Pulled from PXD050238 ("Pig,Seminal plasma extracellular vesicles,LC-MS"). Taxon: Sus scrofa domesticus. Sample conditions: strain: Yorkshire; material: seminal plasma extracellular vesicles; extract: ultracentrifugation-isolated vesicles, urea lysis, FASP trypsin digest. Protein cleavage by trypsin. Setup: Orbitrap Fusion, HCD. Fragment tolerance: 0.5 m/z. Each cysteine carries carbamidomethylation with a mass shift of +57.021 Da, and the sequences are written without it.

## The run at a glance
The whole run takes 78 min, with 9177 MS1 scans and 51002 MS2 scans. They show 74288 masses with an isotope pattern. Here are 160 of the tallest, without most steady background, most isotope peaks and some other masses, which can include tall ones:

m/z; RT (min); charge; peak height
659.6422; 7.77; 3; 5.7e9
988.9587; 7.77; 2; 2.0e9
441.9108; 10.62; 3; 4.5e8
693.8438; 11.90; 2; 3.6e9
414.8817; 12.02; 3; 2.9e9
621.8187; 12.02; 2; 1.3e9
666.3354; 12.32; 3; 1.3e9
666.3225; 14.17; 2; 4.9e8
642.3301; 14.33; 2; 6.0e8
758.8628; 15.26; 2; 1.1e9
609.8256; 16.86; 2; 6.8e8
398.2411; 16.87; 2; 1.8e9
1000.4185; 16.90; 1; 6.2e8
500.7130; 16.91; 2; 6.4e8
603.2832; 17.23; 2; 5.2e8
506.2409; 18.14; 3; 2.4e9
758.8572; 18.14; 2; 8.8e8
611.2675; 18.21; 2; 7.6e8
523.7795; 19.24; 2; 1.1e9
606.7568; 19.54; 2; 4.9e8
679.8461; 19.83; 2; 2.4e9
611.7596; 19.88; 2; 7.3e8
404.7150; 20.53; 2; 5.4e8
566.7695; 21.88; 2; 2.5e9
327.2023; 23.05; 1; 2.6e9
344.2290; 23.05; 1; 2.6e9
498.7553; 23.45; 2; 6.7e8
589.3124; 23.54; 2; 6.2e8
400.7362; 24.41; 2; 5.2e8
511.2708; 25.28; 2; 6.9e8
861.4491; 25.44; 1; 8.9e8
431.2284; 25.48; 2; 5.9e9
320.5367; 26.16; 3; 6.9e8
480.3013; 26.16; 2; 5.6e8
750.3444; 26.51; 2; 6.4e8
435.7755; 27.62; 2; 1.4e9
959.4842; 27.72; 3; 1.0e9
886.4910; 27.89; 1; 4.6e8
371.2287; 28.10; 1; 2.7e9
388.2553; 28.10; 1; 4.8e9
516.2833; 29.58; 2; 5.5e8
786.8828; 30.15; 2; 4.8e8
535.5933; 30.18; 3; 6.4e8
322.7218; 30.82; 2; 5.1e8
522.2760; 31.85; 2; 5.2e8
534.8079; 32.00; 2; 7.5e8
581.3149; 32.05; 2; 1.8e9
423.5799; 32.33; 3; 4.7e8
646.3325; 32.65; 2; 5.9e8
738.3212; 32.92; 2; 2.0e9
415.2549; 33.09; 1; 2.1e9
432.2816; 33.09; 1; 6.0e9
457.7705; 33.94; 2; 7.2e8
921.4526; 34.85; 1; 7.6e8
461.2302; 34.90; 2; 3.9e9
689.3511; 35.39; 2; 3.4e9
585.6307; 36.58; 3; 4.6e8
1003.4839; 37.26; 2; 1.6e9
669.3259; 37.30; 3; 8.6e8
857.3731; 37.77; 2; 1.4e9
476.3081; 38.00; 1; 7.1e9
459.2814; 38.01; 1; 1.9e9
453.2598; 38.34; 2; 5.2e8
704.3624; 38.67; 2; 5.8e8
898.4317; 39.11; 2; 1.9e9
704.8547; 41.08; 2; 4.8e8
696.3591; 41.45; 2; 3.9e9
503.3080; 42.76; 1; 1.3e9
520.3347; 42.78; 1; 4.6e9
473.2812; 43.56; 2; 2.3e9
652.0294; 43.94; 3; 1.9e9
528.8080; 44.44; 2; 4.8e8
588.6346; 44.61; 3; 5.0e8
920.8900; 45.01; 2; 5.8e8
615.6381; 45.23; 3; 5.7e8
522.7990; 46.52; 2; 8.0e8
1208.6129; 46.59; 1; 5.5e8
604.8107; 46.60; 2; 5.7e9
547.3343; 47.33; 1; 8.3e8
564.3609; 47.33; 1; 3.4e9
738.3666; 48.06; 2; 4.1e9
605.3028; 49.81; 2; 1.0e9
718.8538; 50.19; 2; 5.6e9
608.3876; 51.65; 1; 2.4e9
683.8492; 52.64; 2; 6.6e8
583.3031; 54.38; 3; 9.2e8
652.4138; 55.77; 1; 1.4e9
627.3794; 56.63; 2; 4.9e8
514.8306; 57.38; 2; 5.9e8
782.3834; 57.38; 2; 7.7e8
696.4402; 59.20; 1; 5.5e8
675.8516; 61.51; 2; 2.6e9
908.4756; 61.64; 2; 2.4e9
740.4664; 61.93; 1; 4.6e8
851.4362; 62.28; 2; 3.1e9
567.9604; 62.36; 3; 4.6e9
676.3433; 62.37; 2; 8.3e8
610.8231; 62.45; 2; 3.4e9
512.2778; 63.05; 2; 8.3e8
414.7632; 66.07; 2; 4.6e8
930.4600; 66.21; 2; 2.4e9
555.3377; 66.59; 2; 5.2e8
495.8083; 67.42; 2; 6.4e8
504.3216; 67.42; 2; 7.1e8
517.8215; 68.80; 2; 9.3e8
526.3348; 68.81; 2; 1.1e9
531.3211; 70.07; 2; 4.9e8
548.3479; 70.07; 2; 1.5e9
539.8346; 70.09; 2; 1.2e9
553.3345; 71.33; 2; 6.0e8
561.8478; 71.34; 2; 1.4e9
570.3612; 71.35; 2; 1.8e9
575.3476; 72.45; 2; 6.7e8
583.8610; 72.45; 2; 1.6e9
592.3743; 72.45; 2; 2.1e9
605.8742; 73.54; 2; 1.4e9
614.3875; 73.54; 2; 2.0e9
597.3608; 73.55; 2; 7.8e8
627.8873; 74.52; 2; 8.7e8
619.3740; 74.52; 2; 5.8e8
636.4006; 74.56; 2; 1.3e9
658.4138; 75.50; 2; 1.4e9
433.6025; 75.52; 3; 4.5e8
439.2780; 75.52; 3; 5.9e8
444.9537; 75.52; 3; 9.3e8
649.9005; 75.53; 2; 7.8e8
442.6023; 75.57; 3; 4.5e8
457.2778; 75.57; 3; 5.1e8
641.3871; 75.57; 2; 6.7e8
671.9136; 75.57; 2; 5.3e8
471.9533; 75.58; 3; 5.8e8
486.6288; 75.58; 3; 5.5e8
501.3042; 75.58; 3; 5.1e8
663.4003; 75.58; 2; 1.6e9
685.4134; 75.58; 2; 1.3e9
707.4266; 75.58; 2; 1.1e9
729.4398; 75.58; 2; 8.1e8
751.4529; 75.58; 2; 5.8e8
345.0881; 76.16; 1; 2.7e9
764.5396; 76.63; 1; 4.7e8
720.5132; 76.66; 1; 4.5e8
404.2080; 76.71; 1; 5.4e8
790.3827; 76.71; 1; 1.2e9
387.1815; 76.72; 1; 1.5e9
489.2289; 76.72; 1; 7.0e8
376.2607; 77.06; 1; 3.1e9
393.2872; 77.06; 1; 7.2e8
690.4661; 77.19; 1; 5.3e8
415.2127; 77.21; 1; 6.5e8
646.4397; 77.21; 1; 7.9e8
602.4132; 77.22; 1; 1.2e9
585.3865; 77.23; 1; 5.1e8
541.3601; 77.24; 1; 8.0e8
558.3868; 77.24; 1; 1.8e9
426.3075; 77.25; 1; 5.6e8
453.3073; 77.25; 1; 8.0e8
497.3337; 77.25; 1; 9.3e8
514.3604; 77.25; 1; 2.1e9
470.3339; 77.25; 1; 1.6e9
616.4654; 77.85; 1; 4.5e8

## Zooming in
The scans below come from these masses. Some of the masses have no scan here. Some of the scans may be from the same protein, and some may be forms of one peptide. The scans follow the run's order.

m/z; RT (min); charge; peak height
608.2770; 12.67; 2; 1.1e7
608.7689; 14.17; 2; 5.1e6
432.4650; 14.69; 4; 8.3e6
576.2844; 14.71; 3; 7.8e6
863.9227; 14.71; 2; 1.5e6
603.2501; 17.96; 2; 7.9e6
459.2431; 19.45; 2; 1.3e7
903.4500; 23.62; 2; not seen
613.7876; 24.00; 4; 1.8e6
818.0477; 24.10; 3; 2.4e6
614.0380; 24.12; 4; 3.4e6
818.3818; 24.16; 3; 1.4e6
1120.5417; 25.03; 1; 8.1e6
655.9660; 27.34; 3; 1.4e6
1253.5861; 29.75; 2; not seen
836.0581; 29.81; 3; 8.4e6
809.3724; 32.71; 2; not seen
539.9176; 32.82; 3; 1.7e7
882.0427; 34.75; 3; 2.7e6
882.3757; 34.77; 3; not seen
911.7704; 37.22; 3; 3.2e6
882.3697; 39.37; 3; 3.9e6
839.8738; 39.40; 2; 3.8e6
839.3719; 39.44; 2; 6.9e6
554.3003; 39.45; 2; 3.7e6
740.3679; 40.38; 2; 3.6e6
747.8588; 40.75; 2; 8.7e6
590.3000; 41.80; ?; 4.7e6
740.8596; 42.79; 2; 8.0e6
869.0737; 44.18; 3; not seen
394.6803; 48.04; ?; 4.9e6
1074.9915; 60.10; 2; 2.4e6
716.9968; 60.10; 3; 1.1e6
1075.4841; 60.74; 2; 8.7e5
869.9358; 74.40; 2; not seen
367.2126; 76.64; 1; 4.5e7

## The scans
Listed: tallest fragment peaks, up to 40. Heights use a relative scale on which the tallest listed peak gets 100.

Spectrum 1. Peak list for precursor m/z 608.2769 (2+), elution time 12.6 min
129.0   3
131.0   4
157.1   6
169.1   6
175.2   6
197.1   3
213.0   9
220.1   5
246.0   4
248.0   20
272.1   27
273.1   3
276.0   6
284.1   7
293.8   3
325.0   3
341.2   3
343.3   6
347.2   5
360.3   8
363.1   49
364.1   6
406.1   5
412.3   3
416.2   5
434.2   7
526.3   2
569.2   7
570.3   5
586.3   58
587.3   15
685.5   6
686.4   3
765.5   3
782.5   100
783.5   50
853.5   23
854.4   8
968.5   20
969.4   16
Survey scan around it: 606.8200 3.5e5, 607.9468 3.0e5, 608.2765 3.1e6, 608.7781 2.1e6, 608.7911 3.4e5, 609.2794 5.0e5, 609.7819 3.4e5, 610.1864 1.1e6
Match: SCDAPVPENAR, very high, 99%
Source protein: Complement factor H isoform a (A0A480TLF3)
Ion assignments: y_1 at 175.2, y_2 at 246.0, y_3 at 360.3, y_5 at 586.3, y_5++ at 293.8, y_6 at 685.5, y_7 at 782.5, y_8 at 853.5, y_9 at 968.5, b_2 at 248.0, b_3 at 363.1, b_4 at 434.2, y_1-H2O at 157.1, y_5-NH3 at 569.2, b_4-H2O at 416.2, a_2 at 220.1, a_4 at 406.1, b_3 isotope at 364.1, y_5 isotope at 587.3, y_7 isotope at 783.5, y_8 isotope at 854.4, y_9 isotope at 969.4

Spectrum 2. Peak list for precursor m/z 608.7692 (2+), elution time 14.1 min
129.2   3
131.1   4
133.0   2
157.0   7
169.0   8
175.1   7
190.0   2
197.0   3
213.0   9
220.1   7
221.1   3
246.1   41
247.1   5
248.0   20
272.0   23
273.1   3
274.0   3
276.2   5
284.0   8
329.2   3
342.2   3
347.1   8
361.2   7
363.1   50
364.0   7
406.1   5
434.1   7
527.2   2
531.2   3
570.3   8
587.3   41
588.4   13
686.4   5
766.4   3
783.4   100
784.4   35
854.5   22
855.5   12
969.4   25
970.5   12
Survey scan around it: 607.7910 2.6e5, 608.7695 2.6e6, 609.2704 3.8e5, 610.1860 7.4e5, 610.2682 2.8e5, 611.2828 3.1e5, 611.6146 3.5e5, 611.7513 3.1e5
Relative to scan 1, this peptide measures about 0.98 Da heavier. The peaks in common include that scan's b_2, b_3, b_4, y_1 and y_2.
Match: SCDAPVPEN[Deamidated]AR, very high, 98%
Source protein: Complement factor H isoform a (A0A480TLF3)
Ion assignments: y_1 at 175.1, y_2 at 246.1, y_3 at 361.2, y_5 at 587.3, y_6 at 686.4, y_7 at 783.4, y_8 at 854.5, y_9 at 969.4, b_2 at 248.0, b_3 at 363.1, b_4 at 434.1, b_5 at 531.2, y_5-NH3 at 570.3, y_7-NH3 at 766.4, a_2 at 220.1, a_4 at 406.1, b_3 isotope at 364.0, y_5 isotope at 588.4, y_7 isotope at 784.4, y_8 isotope at 855.5, y_9 isotope at 970.5

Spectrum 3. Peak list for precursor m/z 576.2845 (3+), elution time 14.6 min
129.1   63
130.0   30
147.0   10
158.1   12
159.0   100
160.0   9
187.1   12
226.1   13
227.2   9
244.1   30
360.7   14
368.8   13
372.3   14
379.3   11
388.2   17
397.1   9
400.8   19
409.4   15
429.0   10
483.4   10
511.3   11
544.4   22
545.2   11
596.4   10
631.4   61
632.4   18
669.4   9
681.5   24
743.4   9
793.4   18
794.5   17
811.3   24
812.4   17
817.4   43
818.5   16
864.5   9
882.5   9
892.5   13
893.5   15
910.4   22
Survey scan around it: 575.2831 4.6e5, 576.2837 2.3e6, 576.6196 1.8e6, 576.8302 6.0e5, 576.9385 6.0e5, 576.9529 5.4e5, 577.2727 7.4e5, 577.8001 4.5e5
Match: QIHCSAGGVWSGDKPK, very high, 99%
Source protein: Complement factor H isoform a (A0A480TLF3)
Ion assignments: y_1 at 147.0, y_2 at 244.1, y_3 at 372.3, y_5 at 544.4, y_6 at 631.4, y_7 at 817.4, y_7++ at 409.4, y_14++ at 743.4, b_3 at 379.3, b_8 at 811.3, b_9 at 910.4, y_1-H2O at 129.1, y_2-H2O at 226.1, b_8-H2O at 793.4, a_4 at 511.3, b_8-H2O++ or y_12+++ at 397.1, a_6 or b_13-H2O++ at 669.4, immonium W at 159.0, y_6 isotope at 632.4, y_7 isotope at 818.5

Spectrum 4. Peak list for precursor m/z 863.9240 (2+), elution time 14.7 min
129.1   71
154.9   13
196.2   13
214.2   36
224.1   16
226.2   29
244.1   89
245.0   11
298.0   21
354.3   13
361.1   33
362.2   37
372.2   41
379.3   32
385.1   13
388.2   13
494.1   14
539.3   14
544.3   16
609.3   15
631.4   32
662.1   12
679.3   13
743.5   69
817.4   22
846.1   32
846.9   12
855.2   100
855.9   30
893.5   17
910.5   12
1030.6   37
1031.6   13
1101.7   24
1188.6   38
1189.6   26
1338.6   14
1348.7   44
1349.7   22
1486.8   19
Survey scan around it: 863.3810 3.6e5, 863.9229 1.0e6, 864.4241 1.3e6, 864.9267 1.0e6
The same neutral mass as scan 3, at another charge and at about the same time. Recurring here: that scan's b_3, b_9, y_2, y_3, y_5, y_6, y_7 and y_14++.
Match: QIHCSAGGVWSGDKPK, very high, 99%
Source protein: Complement factor H isoform a (A0A480TLF3)
Ion assignments: y_2 at 244.1, y_3 at 372.2, y_5 at 544.3, y_6 at 631.4, y_7 at 817.4, y_10 at 1030.6, y_11 at 1101.7, y_12 at 1188.6, y_13 at 1348.7, y_14++ at 743.5, b_3 at 379.3, b_4 at 539.3, b_9 at 910.5, y_1-H2O at 129.1, y_2-H2O at 226.2, y_3-H2O at 354.3, b_2-H2O at 224.1, b_3-H2O at 361.1, b_3-NH3 at 362.2, b_5-NH3 at 609.3, b_6-H2O at 679.3, b_13-NH3 at 1338.6, a_2 at 214.2, p-H2O++ at 855.2, y_10 isotope at 1031.6, y_12 isotope at 1189.6, y_13 isotope at 1349.7

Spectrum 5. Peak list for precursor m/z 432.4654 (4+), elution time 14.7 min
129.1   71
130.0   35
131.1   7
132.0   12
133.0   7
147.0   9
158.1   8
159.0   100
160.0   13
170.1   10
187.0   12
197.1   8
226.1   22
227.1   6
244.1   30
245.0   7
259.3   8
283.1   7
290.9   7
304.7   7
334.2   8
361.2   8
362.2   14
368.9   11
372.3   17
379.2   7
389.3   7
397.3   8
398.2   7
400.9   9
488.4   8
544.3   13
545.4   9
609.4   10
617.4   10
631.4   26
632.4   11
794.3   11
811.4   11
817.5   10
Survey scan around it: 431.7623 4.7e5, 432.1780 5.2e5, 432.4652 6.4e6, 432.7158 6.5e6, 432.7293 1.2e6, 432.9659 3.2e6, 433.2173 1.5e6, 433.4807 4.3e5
Same neutral mass as scan 3, at another charge and at about the same time. Shared peaks include scan 3's b_3, b_8, y_1, y_2, y_3, y_5, y_6 and y_7.
Match: QIHCSAGGVWSGDKPK, very high, 99%
Source protein: Complement factor H isoform a (A0A480TLF3)
Ion assignments: y_1 at 147.0, y_2 at 244.1, y_3 at 372.3, y_5 at 544.3, y_6 at 631.4, y_7 at 817.5, b_3 at 379.2, b_8 at 811.4, y_1-H2O at 129.1, y_2-H2O at 226.1, b_3-H2O at 361.2, b_3-NH3 at 362.2, b_8-NH3 at 794.3, b_8-H2O++ or y_12+++ at 397.3, immonium W at 159.0, y_6 isotope at 632.4

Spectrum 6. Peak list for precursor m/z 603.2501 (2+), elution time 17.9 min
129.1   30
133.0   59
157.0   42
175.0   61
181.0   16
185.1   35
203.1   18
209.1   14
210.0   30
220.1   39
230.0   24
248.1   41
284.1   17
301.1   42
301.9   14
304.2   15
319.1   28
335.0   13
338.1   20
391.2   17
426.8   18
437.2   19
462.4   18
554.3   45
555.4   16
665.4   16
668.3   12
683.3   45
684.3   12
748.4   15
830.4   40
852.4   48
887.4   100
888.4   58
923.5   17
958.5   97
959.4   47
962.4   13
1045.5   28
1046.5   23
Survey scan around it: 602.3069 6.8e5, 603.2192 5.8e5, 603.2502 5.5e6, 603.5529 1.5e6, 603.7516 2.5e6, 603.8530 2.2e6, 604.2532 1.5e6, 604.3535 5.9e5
Match: CSAGFEYSER, very high, 99%
Source protein: Complement factor H isoform a (A0A480TLF3)
Ion assignments: y_1 at 175.0, y_2 at 304.2, y_3 at 391.2, y_4 at 554.3, y_5 at 683.3, y_6 at 830.4, y_7 at 887.4, y_8 at 958.5, y_9 at 1045.5, b_2 at 248.1, b_3 at 319.1, y_5-H2O at 665.4, b_2-H2O at 230.0, b_3-H2O at 301.1, a_1 at 133.0, a_2 at 220.1, y_4 isotope at 555.4, y_5 isotope at 684.3, y_7 isotope at 888.4, y_8 isotope at 959.4, y_9 isotope at 1046.5

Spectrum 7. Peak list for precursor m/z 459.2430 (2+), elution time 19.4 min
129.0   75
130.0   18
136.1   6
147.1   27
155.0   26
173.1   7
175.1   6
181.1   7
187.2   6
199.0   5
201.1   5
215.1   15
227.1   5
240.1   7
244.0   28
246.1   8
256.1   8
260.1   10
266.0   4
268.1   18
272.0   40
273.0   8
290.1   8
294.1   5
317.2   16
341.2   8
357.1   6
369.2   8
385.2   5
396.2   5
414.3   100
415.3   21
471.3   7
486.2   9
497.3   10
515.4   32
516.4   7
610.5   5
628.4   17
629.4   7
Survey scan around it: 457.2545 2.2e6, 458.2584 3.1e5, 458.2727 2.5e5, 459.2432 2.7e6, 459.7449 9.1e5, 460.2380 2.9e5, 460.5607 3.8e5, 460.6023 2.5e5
Match: ECITPGIK, very high, 99%
Source protein: Complement factor H isoform a (A0A480TLF3)
Ion assignments: y_1 at 147.1, y_2 at 260.1, y_3 at 317.2, y_4 at 414.3, y_5 at 515.4, y_6 at 628.4, b_2 at 290.1, y_1-H2O at 129.0, y_5-H2O at 497.3, y_6-H2O at 610.5, b_2-H2O at 272.0, b_3-H2O at 385.2, b_4-H2O at 486.2, y_4 isotope at 415.3, y_5 isotope at 516.4, y_6 isotope at 629.4

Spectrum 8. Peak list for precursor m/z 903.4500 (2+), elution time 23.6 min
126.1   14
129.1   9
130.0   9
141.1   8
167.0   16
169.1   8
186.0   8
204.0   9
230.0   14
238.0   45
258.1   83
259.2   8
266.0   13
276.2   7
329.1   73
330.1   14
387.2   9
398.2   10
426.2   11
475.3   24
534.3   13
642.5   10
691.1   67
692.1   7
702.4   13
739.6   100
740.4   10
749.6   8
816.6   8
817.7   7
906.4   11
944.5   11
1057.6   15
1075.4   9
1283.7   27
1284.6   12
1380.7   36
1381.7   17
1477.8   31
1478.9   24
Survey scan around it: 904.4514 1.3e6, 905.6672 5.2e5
Match: PCAPPPEIQNGAVAQEK, very high, 99%
Source protein: Complement factor H isoform a (A0A480TLF3)
Ion assignments: y_2 at 276.2, y_4 at 475.3, y_7 at 702.4, y_9 at 944.5, y_10 at 1057.6, y_12 at 1283.7, y_12++ at 642.5, y_13 at 1380.7, y_13++ at 691.1, y_14 at 1477.8, y_14++ at 739.6, b_2 at 258.1, b_3 at 329.1, b_4 at 426.2, y_1-H2O at 129.1, y_3-NH3 at 387.2, a_2 at 230.0, a_4 at 398.2, y_12 isotope at 1284.6, y_13 isotope at 1381.7, y_14 isotope at 1478.9

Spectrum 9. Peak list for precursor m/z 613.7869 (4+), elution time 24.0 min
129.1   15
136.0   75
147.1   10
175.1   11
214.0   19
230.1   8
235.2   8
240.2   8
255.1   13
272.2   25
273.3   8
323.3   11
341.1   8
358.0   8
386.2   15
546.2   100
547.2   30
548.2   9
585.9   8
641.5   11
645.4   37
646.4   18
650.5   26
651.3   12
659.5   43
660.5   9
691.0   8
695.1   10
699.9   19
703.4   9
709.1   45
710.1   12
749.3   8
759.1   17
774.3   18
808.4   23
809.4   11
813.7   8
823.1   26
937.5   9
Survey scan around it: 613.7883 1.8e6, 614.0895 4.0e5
Match: ETQKGEYQHSEVVEYVCNPR, high, 90%
Source protein: Complement factor H isoform a (A0A480TLF3)
Ion assignments: y_1 at 175.1, y_2 at 272.2, y_3 at 386.2, y_4 at 546.2, y_5 at 645.4, y_5++ at 323.3, y_6 at 808.4, y_7 at 937.5, b_11++ at 659.5, b_12++ at 709.1, b_14++ at 823.1, b_3-H2O at 341.1, b_10-H2O++ at 585.9, b_12-H2O++ at 699.9, b_13-H2O++ at 749.3, b_14-H2O++ at 813.7, immonium Y at 136.0, y_4 isotope at 547.2, y_5 isotope at 646.4, y_6 isotope at 809.4

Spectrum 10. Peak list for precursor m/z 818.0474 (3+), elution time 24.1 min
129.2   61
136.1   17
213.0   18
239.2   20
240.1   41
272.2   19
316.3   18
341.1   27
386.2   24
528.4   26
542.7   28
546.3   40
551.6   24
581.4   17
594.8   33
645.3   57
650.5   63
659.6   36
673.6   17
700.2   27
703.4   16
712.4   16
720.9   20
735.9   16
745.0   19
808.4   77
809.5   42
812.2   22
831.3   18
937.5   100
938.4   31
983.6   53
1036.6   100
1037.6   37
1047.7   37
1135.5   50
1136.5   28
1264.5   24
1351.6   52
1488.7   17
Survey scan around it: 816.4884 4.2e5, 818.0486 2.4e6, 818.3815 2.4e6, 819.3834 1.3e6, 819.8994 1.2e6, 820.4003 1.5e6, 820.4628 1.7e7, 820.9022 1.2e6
Same neutral mass as scan 9, in a different charge state and at about the same time. Recurring here: scan 9's b_11++, y_2, y_3, y_4, y_5, y_6 and y_7.
Match: ETQKGEYQHSEVVEYVCNPR, very high, 99%
Source protein: Complement factor H isoform a (A0A480TLF3)
Ion assignments: y_2 at 272.2, y_3 at 386.2, y_4 at 546.3, y_5 at 645.3, y_6 at 808.4, y_7 at 937.5, y_8 at 1036.6, y_9 at 1135.5, y_10 at 1264.5, y_11 at 1351.6, y_12 at 1488.7, y_12++ at 745.0, y_16++ at 983.6, y_17++ at 1047.7, b_9++ at 551.6, b_10++ at 594.8, b_11++ at 659.6, b_3-H2O at 341.1, b_12-H2O++ or b_12-NH3++ at 700.2, p-H2O+++ at 812.2, immonium Y at 136.1, y_6 isotope at 809.5, y_7 isotope at 938.4, y_8 isotope at 1037.6, y_9 isotope at 1136.5

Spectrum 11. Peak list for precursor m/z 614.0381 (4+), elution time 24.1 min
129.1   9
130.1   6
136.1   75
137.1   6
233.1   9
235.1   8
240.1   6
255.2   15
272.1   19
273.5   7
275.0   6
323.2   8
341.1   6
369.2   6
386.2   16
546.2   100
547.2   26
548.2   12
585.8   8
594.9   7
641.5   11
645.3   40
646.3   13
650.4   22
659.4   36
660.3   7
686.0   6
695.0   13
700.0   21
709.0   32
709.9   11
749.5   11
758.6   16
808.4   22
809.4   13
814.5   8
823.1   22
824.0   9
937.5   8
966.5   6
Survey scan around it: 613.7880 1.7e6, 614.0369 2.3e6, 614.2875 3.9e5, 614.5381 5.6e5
Match: ETQKGEYQHSEVVEYVCNPR via the M+1 peak, high, 90%
Source protein: Complement factor H isoform a (A0A480TLF3)
Ion assignments: y_2 at 272.1, y_3 at 386.2, y_4 at 546.2, y_5 at 645.3, y_5++ at 323.2, y_6 at 808.4, y_7 at 937.5, b_10++ at 594.9, b_11++ at 659.4, b_12++ at 709.0, b_13++ at 758.6, b_14++ at 823.1, y_2-NH3 at 255.2, y_3-NH3 at 369.2, b_3-H2O at 341.1, b_10-H2O++ at 585.8, b_12-H2O++ at 700.0, b_13-H2O++ at 749.5, immonium Y at 136.1, y_4 isotope at 547.2, y_5 isotope at 646.3, y_6 isotope at 809.4

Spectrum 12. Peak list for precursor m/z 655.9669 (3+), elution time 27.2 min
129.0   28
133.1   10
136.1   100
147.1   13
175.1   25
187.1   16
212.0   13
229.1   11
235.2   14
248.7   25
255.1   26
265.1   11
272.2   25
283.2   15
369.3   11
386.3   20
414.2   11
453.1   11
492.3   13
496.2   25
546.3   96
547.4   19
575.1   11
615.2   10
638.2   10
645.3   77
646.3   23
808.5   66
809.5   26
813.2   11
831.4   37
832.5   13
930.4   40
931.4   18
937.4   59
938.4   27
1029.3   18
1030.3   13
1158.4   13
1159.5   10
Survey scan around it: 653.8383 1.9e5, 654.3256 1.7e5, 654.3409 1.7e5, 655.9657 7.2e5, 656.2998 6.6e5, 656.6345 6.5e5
Against scan 9, this peptide measures about 486.24 Da lighter. Shared peaks include that scan's y_1, y_2, y_3, y_4, y_5, y_6 and y_7.
Match: GEYQHSEVVEYVCNPR, very high, 99%
Source protein: Complement factor H isoform a (A0A480TLF3)
Ion assignments: y_1 at 175.1, y_2 at 272.2, y_3 at 386.3, y_4 at 546.3, y_5 at 645.3, y_6 at 808.5, y_7 at 937.4, b_2 at 187.1, b_5 at 615.2, b_7 at 831.4, b_8 at 930.4, b_10 at 1158.4, y_2-NH3 at 255.1, y_3-NH3 at 369.3, immonium Y at 136.1, y_4 isotope at 547.4, y_5 isotope at 646.3, y_6 isotope at 809.5, b_7 isotope at 832.5, b_8 isotope at 931.4, y_7 isotope at 938.4, b_10 isotope at 1159.5

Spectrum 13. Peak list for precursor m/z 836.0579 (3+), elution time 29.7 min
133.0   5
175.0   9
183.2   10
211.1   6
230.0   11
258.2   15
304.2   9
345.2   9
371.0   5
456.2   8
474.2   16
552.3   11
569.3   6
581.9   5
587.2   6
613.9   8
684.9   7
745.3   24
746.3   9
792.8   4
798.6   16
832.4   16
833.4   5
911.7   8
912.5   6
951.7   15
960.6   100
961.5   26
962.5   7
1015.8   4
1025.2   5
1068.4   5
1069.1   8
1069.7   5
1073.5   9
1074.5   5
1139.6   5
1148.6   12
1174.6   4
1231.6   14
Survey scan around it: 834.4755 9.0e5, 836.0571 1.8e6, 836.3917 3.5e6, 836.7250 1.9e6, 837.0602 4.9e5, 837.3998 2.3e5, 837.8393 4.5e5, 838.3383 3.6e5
Match: IPCSEPPEIDHGTIQSPGSAEER, very high, 99%
Source protein: Complement factor H isoform a (A0A480TLF3)
Ion assignments: y_1 at 175.0, y_2 at 304.2, y_7 at 745.3, y_8 at 832.4, y_10 at 1073.5, y_11 at 1174.6, y_12 at 1231.6, y_13++ at 684.9, y_18++ at 960.6, y_19++ at 1025.2, y_20++ at 1068.4, y_21++ at 1148.6, b_2 at 211.1, b_5 at 587.2, y_18-H2O++ at 951.7, y_21-H2O++ at 1139.6, b_5-H2O at 569.3, a_2 at 183.2, y_22+++ or y_15++ at 798.6, y_7 isotope at 746.3, y_8 isotope at 833.4, y_10 isotope at 1074.5

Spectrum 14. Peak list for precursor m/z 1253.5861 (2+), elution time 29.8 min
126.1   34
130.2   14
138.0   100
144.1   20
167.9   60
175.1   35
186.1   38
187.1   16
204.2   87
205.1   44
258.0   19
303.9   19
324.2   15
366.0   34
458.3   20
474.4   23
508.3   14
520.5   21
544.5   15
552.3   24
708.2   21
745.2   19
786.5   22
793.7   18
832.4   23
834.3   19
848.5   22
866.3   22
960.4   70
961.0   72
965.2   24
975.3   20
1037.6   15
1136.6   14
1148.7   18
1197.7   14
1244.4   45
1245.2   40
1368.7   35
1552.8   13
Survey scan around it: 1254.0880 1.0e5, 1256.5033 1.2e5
The same neutral mass as scan 13, in a different charge state and at about the same time. Recurring here: scan 13's y_1, y_2, y_7, y_8 and y_21++.
Match: IPCSEPPEIDHGTIQSPGSAEER, high, 90%
Source protein: Complement factor H isoform a (A0A480TLF3)
Ion assignments: y_1 at 175.1, y_2 at 303.9, y_7 at 745.2, y_8 at 832.4, y_9 at 960.4, y_13 at 1368.7, y_21++ at 1148.7, b_4 at 458.3, b_20++ at 1037.6, p-H2O++ at 1244.4

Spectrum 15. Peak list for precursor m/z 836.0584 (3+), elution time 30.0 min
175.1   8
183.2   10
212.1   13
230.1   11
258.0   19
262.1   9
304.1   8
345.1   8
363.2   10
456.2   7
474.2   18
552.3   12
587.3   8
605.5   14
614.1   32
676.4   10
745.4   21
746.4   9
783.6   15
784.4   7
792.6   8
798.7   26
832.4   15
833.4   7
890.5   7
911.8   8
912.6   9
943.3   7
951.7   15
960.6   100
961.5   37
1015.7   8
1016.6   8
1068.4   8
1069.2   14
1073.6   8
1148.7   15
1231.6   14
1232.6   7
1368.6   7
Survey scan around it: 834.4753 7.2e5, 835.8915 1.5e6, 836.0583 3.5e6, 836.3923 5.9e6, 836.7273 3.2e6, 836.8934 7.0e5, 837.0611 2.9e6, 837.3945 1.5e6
Same precursor as scan 13 and at about the same time. The peaks in common include that scan's y_1, y_2, y_7, y_8, y_10, y_12, y_20++ and y_21++.
Match: IPCSEPPEIDHGTIQSPGSAEER, very high, 99%
Source protein: Complement factor H isoform a (A0A480TLF3)
Ion assignments: y_1 at 175.1, y_2 at 304.1, y_7 at 745.4, y_8 at 832.4, y_10 at 1073.6, y_12 at 1231.6, y_13 at 1368.6, y_17++ at 911.8, y_20++ at 1068.4, y_21++ at 1148.7, b_5 at 587.3, y_9-NH3 at 943.3, y_18-H2O++ at 951.7, a_2 at 183.2, y_22+++ or y_15++ at 798.7, y_18++ or y_9 at 960.6, y_7 isotope at 746.4, y_8 isotope at 833.4, y_12 isotope at 1232.6

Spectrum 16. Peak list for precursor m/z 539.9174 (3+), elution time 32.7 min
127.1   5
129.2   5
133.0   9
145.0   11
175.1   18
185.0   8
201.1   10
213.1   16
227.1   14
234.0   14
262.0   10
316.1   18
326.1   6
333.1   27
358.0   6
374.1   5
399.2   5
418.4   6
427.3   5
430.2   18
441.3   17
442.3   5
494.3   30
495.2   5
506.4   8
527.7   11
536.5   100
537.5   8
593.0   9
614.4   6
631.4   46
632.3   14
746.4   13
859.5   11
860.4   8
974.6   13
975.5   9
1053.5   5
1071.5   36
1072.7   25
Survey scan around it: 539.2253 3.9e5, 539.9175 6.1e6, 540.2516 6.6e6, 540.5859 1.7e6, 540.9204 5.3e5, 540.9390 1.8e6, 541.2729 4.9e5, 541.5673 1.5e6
Match: TCGDIPDLDHGYVR, very high, 99%
Source protein: Complement factor H isoform a (A0A480TLF3)
Ion assignments: y_1 at 175.1, y_4 at 494.3, y_5 at 631.4, y_5++ at 316.1, y_6 at 746.4, y_6++ at 374.1, y_7 at 859.5, y_7++ at 430.2, y_8 at 974.6, y_9 at 1071.5, y_9++ at 536.5, y_9+++ at 358.0, y_10++ at 593.0, y_13+++ at 506.4, b_2 at 262.0, y_5-NH3 at 614.4, y_9-H2O at 1053.5, a_2 at 234.0, y_4 isotope at 495.2, y_5 isotope at 632.3, y_8 isotope at 975.5, y_9 isotope at 1072.7

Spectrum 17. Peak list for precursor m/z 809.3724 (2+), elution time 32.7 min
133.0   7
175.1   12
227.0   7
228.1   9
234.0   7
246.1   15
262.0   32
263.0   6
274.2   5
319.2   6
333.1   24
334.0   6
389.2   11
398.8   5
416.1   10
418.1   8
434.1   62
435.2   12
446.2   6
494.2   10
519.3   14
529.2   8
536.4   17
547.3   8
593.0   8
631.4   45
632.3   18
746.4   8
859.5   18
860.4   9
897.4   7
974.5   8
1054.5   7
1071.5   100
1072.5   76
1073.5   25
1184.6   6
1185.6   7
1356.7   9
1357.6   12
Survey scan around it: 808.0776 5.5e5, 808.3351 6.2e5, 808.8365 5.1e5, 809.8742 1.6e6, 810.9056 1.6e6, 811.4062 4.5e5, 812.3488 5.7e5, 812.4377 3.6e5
The same neutral mass as scan 16, in a different charge state and at about the same time. Shared peaks include scan 16's y_4, y_5, y_6, y_7, y_8, y_9, y_9++ and y_10++.
Match: TCGDIPDLDHGYVR, very high, 99%
Source protein: Complement factor H isoform a (A0A480TLF3)
Ion assignments: y_1 at 175.1, y_2 at 274.2, y_4 at 494.2, y_5 at 631.4, y_6 at 746.4, y_7 at 859.5, y_8 at 974.5, y_9 at 1071.5, y_9++ at 536.4, y_10 at 1184.6, y_10++ at 593.0, y_12 at 1356.7, b_2 at 262.0, b_3 at 319.2, b_4 at 434.1, b_5 at 547.3, y_9-NH3 at 1054.5, b_4-H2O at 416.1, b_5-H2O at 529.2, a_2 at 234.0, a_5 at 519.3, b_4 isotope at 435.2, y_5 isotope at 632.3, y_7 isotope at 860.4, y_9 isotope at 1072.5

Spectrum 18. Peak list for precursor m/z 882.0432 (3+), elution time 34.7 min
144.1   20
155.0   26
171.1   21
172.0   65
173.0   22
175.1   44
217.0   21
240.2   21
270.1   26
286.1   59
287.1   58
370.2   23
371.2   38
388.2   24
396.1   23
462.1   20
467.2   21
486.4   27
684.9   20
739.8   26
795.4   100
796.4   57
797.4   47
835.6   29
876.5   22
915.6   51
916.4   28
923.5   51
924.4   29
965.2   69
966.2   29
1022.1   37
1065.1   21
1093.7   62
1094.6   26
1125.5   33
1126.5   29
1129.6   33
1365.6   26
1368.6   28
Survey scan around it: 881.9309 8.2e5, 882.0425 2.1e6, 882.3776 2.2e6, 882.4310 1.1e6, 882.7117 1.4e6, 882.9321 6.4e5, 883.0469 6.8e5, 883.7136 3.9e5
Match: NGDTAGSIVCGEDGWSDKPACYER, very high, 99%
Source protein: Complement factor H isoform a (A0A480TLF3)
Ion assignments: y_1 at 175.1, y_3 at 467.2, y_6 at 795.4, y_7 at 923.5, y_9 at 1125.5, y_11 at 1368.6, y_11++ at 684.9, y_14++ at 835.6, y_15++ at 915.6, y_16++ at 965.2, y_18++ at 1065.1, y_19++ at 1093.7, b_2 at 172.0, b_4 at 388.2, y_2-H2O at 286.1, b_2-NH3 at 155.0, b_3-NH3 at 270.1, b_4-H2O at 370.2, b_18-H2O++ at 916.4, a_2 at 144.1, y_6 isotope at 796.4, y_7 isotope at 924.4, y_9 isotope at 1126.5

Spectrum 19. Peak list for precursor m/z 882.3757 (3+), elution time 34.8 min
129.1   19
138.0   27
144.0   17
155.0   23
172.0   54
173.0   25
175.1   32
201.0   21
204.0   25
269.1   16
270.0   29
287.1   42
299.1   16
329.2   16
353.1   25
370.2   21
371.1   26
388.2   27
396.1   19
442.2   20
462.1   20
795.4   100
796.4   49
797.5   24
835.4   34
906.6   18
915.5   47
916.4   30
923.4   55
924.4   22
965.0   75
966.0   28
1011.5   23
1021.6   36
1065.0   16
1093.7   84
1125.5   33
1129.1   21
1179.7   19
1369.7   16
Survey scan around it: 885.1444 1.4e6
Match: NGDTAGSIVCGEDGWSDKPACYER via the M+1 peak, very high, 99%
Source protein: Complement factor H isoform a (A0A480TLF3)
Ion assignments: y_1 at 175.1, y_6 at 795.4, y_7 at 923.4, y_9 at 1125.5, y_14++ at 835.4, y_15++ at 915.5, y_16++ at 965.0, y_17++ at 1021.6, y_18++ at 1065.0, y_19++ at 1093.7, y_20++ at 1129.1, y_21++ at 1179.7, b_2 at 172.0, b_3 at 287.1, b_4 at 388.2, b_2-NH3 at 155.0, b_3-H2O at 269.1, b_3-NH3 at 270.0, b_4-H2O at 370.2, b_4-NH3 at 371.1, b_5-NH3 at 442.2, a_2 at 144.0, y_6 isotope at 796.4, y_7 isotope at 924.4

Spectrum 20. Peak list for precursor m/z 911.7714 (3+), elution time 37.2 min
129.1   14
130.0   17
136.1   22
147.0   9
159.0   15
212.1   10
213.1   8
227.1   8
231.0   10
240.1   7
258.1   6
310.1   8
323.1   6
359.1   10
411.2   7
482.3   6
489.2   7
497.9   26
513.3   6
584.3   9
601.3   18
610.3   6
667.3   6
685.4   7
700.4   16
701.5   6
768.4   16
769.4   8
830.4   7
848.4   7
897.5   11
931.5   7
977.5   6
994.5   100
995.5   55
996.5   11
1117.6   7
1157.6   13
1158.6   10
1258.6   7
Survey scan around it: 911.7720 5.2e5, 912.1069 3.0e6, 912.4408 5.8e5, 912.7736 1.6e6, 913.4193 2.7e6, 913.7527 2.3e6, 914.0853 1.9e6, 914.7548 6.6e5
Match: KETEIVSGSWTEQTYPEGTQATYK, very high, 99%
Source protein: Complement factor H isoform a (A0A480TLF3)
Ion assignments: y_1 at 147.0, y_2 at 310.1, y_3 at 411.2, y_4 at 482.3, y_5 at 610.3, y_7 at 768.4, y_8 at 897.5, y_9 at 994.5, y_9++ at 497.9, y_10 at 1157.6, y_11 at 1258.6, b_2 at 258.1, b_3 at 359.1, b_5 at 601.3, b_6 at 700.4, b_9 at 931.5, b_10 at 1117.6, y_1-H2O at 129.1, y_9-NH3 at 977.5, b_2-H2O at 240.1, b_5-NH3 at 584.3, b_2++ or y_1-NH3 at 130.0, immonium Y at 136.1, immonium W at 159.0, b_6 isotope at 701.5, y_9 isotope at 995.5, y_10 isotope at 1158.6

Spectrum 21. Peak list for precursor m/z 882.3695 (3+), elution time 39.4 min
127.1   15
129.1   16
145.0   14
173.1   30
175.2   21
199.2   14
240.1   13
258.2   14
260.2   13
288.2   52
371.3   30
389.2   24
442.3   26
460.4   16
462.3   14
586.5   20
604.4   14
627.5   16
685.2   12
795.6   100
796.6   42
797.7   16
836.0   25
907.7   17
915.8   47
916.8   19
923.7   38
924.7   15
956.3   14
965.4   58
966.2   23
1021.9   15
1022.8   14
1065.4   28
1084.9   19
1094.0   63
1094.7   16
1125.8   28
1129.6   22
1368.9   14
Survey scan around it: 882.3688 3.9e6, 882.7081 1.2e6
Match: N[Deamidated]GDTAGSIVCGEDGWSDKPACYER, low, 50%
Source protein: Complement factor H isoform a (A0A480TLF3), if the peptide is right
Ion assignments: y_1 at 175.2, y_4 at 627.5, y_6 at 795.6, y_7 at 923.7, y_9 at 1125.8, y_11 at 1368.9, y_11++ at 685.2, y_15++ at 915.8, y_16++ at 965.4, y_18++ at 1065.4, b_2 at 173.1, b_3 at 288.2, b_4 at 389.2, b_5 at 460.4, b_7 at 604.4, y_16-H2O++ at 956.3, y_19-H2O++ at 1084.9, b_4-H2O at 371.3, b_5-H2O at 442.3, b_7-H2O at 586.5, a_3 at 260.2, y_6 isotope at 796.6, y_7 isotope at 924.7

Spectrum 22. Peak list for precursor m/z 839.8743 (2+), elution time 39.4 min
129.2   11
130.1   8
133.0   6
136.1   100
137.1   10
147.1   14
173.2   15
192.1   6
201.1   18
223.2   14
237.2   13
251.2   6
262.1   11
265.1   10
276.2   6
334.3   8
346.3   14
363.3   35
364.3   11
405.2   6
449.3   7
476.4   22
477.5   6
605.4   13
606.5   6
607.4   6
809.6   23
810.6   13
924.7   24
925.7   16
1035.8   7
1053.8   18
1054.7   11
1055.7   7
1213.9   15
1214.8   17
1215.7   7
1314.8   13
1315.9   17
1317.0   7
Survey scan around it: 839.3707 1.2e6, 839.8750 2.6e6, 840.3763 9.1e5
Match: LSYTCEDGFEISEK via the M+1 peak, very high, 99%
Source protein: Complement factor H isoform a (A0A480TLF3)
Ion assignments: y_1 at 147.1, y_2 at 276.2, y_3 at 363.3, y_4 at 476.4, y_5 at 605.4, y_7 at 809.6, y_8 at 924.7, y_9 at 1053.8, y_10 at 1213.9, y_11 at 1314.8, b_2 at 201.1, b_11 at 1315.9, y_1-H2O at 129.2, y_9-H2O at 1035.8, a_2 at 173.2, b_3-H2O or y_3-NH3 at 346.3, immonium Y at 136.1, y_4 isotope at 477.5, y_5 isotope at 606.5, y_7 isotope at 810.6, y_8 isotope at 925.7, y_9 isotope at 1054.7, b_11 isotope at 1317.0

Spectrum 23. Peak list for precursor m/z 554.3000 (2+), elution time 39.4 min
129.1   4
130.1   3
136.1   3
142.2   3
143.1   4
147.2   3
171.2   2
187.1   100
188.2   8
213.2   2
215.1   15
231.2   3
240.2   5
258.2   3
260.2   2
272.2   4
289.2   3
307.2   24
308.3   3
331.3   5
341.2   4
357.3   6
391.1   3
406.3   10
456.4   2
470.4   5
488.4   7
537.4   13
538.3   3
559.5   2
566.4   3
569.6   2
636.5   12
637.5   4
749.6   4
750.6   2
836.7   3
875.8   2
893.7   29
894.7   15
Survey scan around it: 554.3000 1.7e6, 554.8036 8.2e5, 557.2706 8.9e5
Match: TLGSIVMVCK, very high, 99%
Source protein: Complement factor H isoform a (A0A480TLF3)
Ion assignments: y_1 at 147.2, y_2 at 307.2, y_3 at 406.3, y_4 at 537.4, y_5 at 636.5, y_6 at 749.6, y_7 at 836.7, y_8 at 893.7, b_2 at 215.1, b_3 at 272.2, y_2-H2O at 289.2, b_4-H2O at 341.2, a_2 at 187.1, a_4 at 331.3, y_4 isotope at 538.3, y_5 isotope at 637.5, y_6 isotope at 750.6, y_8 isotope at 894.7

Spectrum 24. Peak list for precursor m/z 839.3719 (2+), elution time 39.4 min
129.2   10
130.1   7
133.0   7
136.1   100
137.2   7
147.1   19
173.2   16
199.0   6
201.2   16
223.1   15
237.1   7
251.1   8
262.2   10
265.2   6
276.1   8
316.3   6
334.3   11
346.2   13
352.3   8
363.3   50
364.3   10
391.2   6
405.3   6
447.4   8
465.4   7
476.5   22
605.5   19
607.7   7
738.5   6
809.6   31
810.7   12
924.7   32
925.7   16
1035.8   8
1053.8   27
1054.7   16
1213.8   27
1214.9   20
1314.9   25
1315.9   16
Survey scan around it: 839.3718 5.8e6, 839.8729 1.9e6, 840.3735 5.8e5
Match: LSYTCEDGFEISEK, very high, 99%
Source protein: Complement factor H isoform a (A0A480TLF3)
Ion assignments: y_1 at 147.1, y_2 at 276.1, y_3 at 363.3, y_4 at 476.5, y_5 at 605.5, y_7 at 809.6, y_7++ at 405.3, y_8 at 924.7, y_9 at 1053.8, y_10 at 1213.8, y_11 at 1314.9, b_2 at 201.2, b_4 at 465.4, y_1-H2O at 129.2, y_9-H2O at 1035.8, b_4-H2O at 447.4, a_2 at 173.2, b_3-H2O or y_3-NH3 at 346.2, immonium Y at 136.1, y_7 isotope at 810.7, y_8 isotope at 925.7, y_9 isotope at 1054.7, y_10 isotope at 1214.9

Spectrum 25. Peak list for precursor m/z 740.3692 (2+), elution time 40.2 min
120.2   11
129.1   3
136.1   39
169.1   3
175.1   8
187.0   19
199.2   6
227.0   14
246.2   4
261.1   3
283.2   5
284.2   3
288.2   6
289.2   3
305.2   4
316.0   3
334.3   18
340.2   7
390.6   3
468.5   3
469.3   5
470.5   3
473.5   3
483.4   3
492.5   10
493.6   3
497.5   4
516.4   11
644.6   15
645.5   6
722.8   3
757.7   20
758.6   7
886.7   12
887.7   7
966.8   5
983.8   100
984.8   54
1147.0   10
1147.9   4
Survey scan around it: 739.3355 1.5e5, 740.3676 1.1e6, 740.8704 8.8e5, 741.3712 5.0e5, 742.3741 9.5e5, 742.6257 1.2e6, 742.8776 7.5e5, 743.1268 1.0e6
Match: EGFYPEIQGNVAR, very high, 99%
Source protein: Complement factor H isoform a (A0A480TLF3)
Ion assignments: y_1 at 175.1, y_2 at 246.2, y_5 at 516.4, y_6 at 644.6, y_7 at 757.7, y_8 at 886.7, y_9 at 983.8, y_9++ at 492.5, y_10 at 1147.0, b_2 at 187.0, b_3 at 334.3, b_4 at 497.5, y_9-NH3 at 966.8, b_2-H2O at 169.1, a_4 at 469.3, immonium F at 120.2, immonium Y at 136.1, y_6 isotope at 645.5, y_7 isotope at 758.6, y_8 isotope at 887.7, y_9 isotope at 984.8, y_10 isotope at 1147.9

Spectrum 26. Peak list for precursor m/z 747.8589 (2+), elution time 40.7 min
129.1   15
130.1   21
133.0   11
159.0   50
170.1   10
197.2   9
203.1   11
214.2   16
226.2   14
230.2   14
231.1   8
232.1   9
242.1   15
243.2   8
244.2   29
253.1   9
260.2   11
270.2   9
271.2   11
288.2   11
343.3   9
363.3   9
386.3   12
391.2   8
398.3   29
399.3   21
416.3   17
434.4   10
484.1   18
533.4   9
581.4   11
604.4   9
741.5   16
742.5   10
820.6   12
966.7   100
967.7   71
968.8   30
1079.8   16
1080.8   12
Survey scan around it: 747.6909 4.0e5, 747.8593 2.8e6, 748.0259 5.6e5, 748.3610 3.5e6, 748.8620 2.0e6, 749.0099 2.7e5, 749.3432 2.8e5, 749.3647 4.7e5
Match: WTQLPQCFATDK, very high, 99%
Source protein: Complement factor H isoform a (A0A480TLF3)
Ion assignments: y_3 at 363.3, y_4 at 434.4, y_5 at 581.4, y_6 at 741.5, y_8 at 966.7, y_8++ at 484.1, y_9 at 1079.8, y_10++ at 604.4, b_2 at 288.2, b_3 at 416.3, y_1-H2O at 129.1, y_2-H2O at 244.2, b_2-H2O at 270.2, b_3-H2O at 398.3, a_2 at 260.2, y_6 isotope at 742.5, y_8 isotope at 967.7, y_9 isotope at 1080.8

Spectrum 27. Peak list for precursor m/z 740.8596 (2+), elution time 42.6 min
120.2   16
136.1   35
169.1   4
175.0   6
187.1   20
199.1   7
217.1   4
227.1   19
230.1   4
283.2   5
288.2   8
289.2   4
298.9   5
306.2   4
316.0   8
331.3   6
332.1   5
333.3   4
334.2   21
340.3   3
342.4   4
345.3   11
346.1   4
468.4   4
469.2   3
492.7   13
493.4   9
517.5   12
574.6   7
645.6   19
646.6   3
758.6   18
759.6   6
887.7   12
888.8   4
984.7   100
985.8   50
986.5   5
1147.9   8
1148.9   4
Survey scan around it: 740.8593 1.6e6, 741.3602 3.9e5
Compared with scan 25, this peptide measures about 0.98 Da heavier. Shared peaks include that scan's b_2, b_3 and y_9++.
Match: EGFYPEIQGN[Deamidated]VAR, high, 90%
Source protein: Complement factor H isoform a (A0A480TLF3)
Ion assignments: y_3 at 345.3, y_5 at 517.5, y_6 at 645.6, y_7 at 758.6, y_8 at 887.7, y_9 at 984.7, y_9++ at 492.7, y_10 at 1147.9, y_10++ at 574.6, b_2 at 187.1, b_3 at 334.2, b_2-H2O at 169.1, a_3 at 306.2, immonium F at 120.2, immonium Y at 136.1, y_6 isotope at 646.6, y_7 isotope at 759.6, y_8 isotope at 888.8, y_9 isotope at 985.8, y_10 isotope at 1148.9

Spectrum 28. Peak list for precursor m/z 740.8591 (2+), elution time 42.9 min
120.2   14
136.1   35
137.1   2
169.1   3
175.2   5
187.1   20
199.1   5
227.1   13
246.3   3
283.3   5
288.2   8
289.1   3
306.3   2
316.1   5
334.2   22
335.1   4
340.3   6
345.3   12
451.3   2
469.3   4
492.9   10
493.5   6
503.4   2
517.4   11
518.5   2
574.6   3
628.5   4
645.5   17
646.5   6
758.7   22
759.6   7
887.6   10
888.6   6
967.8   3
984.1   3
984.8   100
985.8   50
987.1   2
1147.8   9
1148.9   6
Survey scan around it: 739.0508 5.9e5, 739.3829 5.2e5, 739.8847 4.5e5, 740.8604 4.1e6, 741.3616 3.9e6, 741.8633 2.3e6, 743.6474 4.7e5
Same precursor as scan 27 and at about the same time. Recurring here: scan 27's y_5, y_6, y_7, y_8, y_9, y_9++, y_10 and y_10++.
Match: EGFYPEIQGN[Deamidated]VAR, high, 95%
Source protein: Complement factor H isoform a (A0A480TLF3)
Ion assignments: y_1 at 175.2, y_2 at 246.3, y_3 at 345.3, y_5 at 517.4, y_6 at 645.5, y_7 at 758.7, y_8 at 887.6, y_9 at 984.8, y_9++ at 492.9, y_10 at 1147.8, y_10++ at 574.6, b_2 at 187.1, b_3 at 334.2, y_6-NH3 at 628.5, y_9-NH3 at 967.8, b_2-H2O at 169.1, b_3-H2O at 316.1, a_3 at 306.3, a_4 at 469.3, immonium F at 120.2, immonium Y at 136.1, y_5 isotope at 518.5, y_6 isotope at 646.5, y_7 isotope at 759.6, y_8 isotope at 888.6, y_9 isotope at 985.8, y_10 isotope at 1148.9

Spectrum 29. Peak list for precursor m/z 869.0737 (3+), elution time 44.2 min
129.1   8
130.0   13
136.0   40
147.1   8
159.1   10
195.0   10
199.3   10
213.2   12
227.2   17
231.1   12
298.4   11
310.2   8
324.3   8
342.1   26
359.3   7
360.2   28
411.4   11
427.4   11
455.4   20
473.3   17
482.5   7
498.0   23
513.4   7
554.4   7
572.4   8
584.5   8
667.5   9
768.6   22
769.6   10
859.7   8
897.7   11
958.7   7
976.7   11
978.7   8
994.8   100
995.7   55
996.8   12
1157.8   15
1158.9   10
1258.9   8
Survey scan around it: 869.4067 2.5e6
Relative to scan 20, the neutral mass is about 128.09 Da lighter. Shared peaks include scan 20's y_3, y_4, y_7, y_8, y_9, y_9++, y_10 and y_11. Shifted by that mass: that scan's b_3 to 231.1 (b_2 here), b_5 to 473.3 (b_4 here), b_6 to 572.4 (b_5 here).
Match: ETEIVSGSWTEQTYPEGTQATYK, very high, 99%
Source protein: Complement factor H isoform a (A0A480TLF3)
Ion assignments: y_1 at 147.1, y_2 at 310.2, y_3 at 411.4, y_4 at 482.5, y_7 at 768.6, y_8 at 897.7, y_9 at 994.8, y_9++ at 498.0, y_10 at 1157.8, y_11 at 1258.9, b_2 at 231.1, b_3 at 360.2, b_4 at 473.3, b_5 at 572.4, y_1-H2O at 129.1, y_9-H2O at 976.7, b_2-H2O at 213.2, b_3-H2O at 342.1, b_4-H2O at 455.4, b_5-H2O at 554.4, immonium Y at 136.0, immonium W at 159.1, y_7 isotope at 769.6, y_9 isotope at 995.7, y_10 isotope at 1158.9

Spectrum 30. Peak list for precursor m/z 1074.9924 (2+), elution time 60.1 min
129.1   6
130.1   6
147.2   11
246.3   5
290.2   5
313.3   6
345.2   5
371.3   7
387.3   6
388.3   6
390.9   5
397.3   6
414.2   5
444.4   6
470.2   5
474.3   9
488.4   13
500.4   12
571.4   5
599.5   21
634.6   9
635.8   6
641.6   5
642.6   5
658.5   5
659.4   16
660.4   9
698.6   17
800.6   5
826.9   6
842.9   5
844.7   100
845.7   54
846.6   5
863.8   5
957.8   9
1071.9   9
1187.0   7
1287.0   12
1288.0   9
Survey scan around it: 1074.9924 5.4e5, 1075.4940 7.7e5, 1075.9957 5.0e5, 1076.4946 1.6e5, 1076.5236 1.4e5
Match: ECDTNGWTNNIPLCEVVK, very high, 99%
Source protein: Complement factor H isoform a (A0A480TLF3)
Ion assignments: y_1 at 147.2, y_2 at 246.3, y_4 at 474.3, y_5 at 634.6, y_7 at 844.7, y_8 at 957.8, y_9 at 1071.9, y_11 at 1287.0, b_2 at 290.2, y_7-H2O at 826.9, b_3-H2O at 387.3, b_3-NH3 at 388.3, b_4-H2O at 488.4, b_6-H2O at 659.4, y_7 isotope at 845.7, y_11 isotope at 1288.0

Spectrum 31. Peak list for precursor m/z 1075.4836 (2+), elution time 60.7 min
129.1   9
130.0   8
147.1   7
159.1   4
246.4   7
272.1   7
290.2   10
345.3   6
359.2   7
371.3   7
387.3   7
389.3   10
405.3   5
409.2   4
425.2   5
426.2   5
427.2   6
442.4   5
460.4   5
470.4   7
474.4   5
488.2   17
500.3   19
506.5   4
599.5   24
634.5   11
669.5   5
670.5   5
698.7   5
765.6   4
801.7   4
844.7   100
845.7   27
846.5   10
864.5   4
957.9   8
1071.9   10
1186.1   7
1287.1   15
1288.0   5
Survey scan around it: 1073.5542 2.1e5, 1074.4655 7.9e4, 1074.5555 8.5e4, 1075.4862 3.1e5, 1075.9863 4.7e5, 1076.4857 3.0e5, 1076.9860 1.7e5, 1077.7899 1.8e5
Compared with scan 30, this peptide measures about 0.98 Da heavier. The peaks in common include that scan's y_1, y_2, y_4, y_5, y_7, y_8, y_9 and y_11.
Match: ECDTN[Deamidated]GWTNNIPLCEVVK, moderate, 80%
Source protein: Complement factor H isoform a (A0A480TLF3), if the peptide is right
Ion assignments: y_1 at 147.1, y_2 at 246.4, y_3 at 345.3, y_4 at 474.4, y_5 at 634.5, y_7 at 844.7, y_8 at 957.9, y_9 at 1071.9, y_11 at 1287.1, y_13++ at 765.6, b_2 at 290.2, b_3 at 405.3, b_4 at 506.5, b_7 at 864.5, b_2-H2O at 272.1, b_3-H2O at 387.3, b_4-H2O at 488.2, b_7-H2O at 846.5, immonium W at 159.1, y_7 isotope at 845.7, y_11 isotope at 1288.0

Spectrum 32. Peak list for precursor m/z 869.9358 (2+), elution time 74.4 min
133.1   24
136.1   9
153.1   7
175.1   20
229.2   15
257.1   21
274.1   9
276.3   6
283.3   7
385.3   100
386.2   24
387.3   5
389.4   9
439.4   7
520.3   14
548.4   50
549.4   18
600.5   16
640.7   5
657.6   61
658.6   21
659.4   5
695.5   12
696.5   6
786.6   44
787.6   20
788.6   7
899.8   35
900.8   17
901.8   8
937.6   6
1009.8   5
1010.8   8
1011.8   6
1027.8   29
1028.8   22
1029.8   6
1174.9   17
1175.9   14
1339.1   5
Match: CLQYFQLEGPNTIR, very high, 99%
Source protein: Complement factor H isoform a (A0A480TLF3)
Ion assignments: y_1 at 175.1, y_3 at 389.4, y_5 at 600.5, y_6 at 657.6, y_7 at 786.6, y_8 at 899.8, y_9 at 1027.8, y_10 at 1174.9, b_2 at 274.1, y_6-NH3 at 640.7, y_9-H2O at 1009.8, y_9-NH3 at 1010.8, b_3-NH3 at 385.3, b_4-NH3 at 548.4, b_5-NH3 at 695.5, a_1 at 133.1, immonium Y at 136.1, b_3-NH3 isotope at 386.2, b_4-NH3 isotope at 549.4, y_6 isotope at 658.6, b_5-NH3 isotope at 696.5, y_7 isotope at 787.6, y_8 isotope at 900.8, y_9-NH3 isotope at 1011.8, y_9 isotope at 1028.8, y_10 isotope at 1175.9

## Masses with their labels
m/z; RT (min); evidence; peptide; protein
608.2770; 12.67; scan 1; SCDAPVPENAR; Complement factor H isoform a (A0A480TLF3)
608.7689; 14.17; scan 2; SCDAPVPEN[Deamidated]AR; Complement factor H isoform a (A0A480TLF3)
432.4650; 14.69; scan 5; QIHCSAGGVWSGDKPK; Complement factor H isoform a (A0A480TLF3)
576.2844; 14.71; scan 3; QIHCSAGGVWSGDKPK; Complement factor H isoform a (A0A480TLF3)
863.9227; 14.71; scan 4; QIHCSAGGVWSGDKPK; Complement factor H isoform a (A0A480TLF3)
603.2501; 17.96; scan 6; CSAGFEYSER; Complement factor H isoform a (A0A480TLF3)
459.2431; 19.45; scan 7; ECITPGIK; Complement factor H isoform a (A0A480TLF3)
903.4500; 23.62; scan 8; PCAPPPEIQNGAVAQEK; Complement factor H isoform a (A0A480TLF3)
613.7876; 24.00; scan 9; ETQKGEYQHSEVVEYVCNPR; Complement factor H isoform a (A0A480TLF3)
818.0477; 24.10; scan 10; ETQKGEYQHSEVVEYVCNPR; Complement factor H isoform a (A0A480TLF3)
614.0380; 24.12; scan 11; ETQKGEYQHSEVVEYVCNPR via the M+1 peak; Complement factor H isoform a (A0A480TLF3)
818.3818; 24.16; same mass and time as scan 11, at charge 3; ETQKGEYQHSEVVEYVCNPR via the M+1 peak; Complement factor H isoform a (A0A480TLF3)
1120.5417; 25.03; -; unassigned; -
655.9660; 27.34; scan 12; GEYQHSEVVEYVCNPR; Complement factor H isoform a (A0A480TLF3)
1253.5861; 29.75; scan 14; IPCSEPPEIDHGTIQSPGSAEER; Complement factor H isoform a (A0A480TLF3)
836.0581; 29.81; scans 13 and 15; IPCSEPPEIDHGTIQSPGSAEER; Complement factor H isoform a (A0A480TLF3)
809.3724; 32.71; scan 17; TCGDIPDLDHGYVR; Complement factor H isoform a (A0A480TLF3)
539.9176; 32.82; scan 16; TCGDIPDLDHGYVR; Complement factor H isoform a (A0A480TLF3)
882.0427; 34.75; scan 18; NGDTAGSIVCGEDGWSDKPACYER; Complement factor H isoform a (A0A480TLF3)
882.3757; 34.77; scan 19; NGDTAGSIVCGEDGWSDKPACYER via the M+1 peak; Complement factor H isoform a (A0A480TLF3)
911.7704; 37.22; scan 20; KETEIVSGSWTEQTYPEGTQATYK; Complement factor H isoform a (A0A480TLF3)
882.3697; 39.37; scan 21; N[Deamidated]GDTAGSIVCGEDGWSDKPACYER (only a guess); Complement factor H isoform a (A0A480TLF3), if the peptide is right
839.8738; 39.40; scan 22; LSYTCEDGFEISEK via the M+1 peak; Complement factor H isoform a (A0A480TLF3)
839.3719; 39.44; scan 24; LSYTCEDGFEISEK; Complement factor H isoform a (A0A480TLF3)
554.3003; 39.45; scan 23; TLGSIVMVCK; Complement factor H isoform a (A0A480TLF3)
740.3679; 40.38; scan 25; EGFYPEIQGNVAR; Complement factor H isoform a (A0A480TLF3)
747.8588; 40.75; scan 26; WTQLPQCFATDK; Complement factor H isoform a (A0A480TLF3)
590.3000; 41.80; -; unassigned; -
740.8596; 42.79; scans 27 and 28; EGFYPEIQGN[Deamidated]VAR; Complement factor H isoform a (A0A480TLF3)
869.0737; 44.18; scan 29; ETEIVSGSWTEQTYPEGTQATYK; Complement factor H isoform a (A0A480TLF3)
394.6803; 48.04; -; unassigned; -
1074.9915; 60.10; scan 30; ECDTNGWTNNIPLCEVVK; Complement factor H isoform a (A0A480TLF3)
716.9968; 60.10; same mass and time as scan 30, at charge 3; ECDTNGWTNNIPLCEVVK; Complement factor H isoform a (A0A480TLF3)
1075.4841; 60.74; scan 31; ECDTN[Deamidated]GWTNNIPLCEVVK (uncertain); Complement factor H isoform a (A0A480TLF3), if the peptide is right
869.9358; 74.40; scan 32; CLQYFQLEGPNTIR; Complement factor H isoform a (A0A480TLF3)
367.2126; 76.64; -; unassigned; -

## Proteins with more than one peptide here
- Scans 1, 2, 3, 4, 5, 6, 7, 8, 9, 10, 11, 12, 13, 14, 15, 16, 17, 18, 19, 20, 22, 23, 24, 25, 26, 27, 28, 29, 30 and 32: 18 peptides of Complement factor H isoform a (A0A480TLF3). These scans cover residues 35-58, 65-74, 135-152, 196-211, 244-253, 303-315, 513-523, 549-580, 649-668, 696-709, 744-755, 874-896, 911-924, 943-959 and 1031-1044 of its 1241 residues. Scans 21 and 31 may belong here too.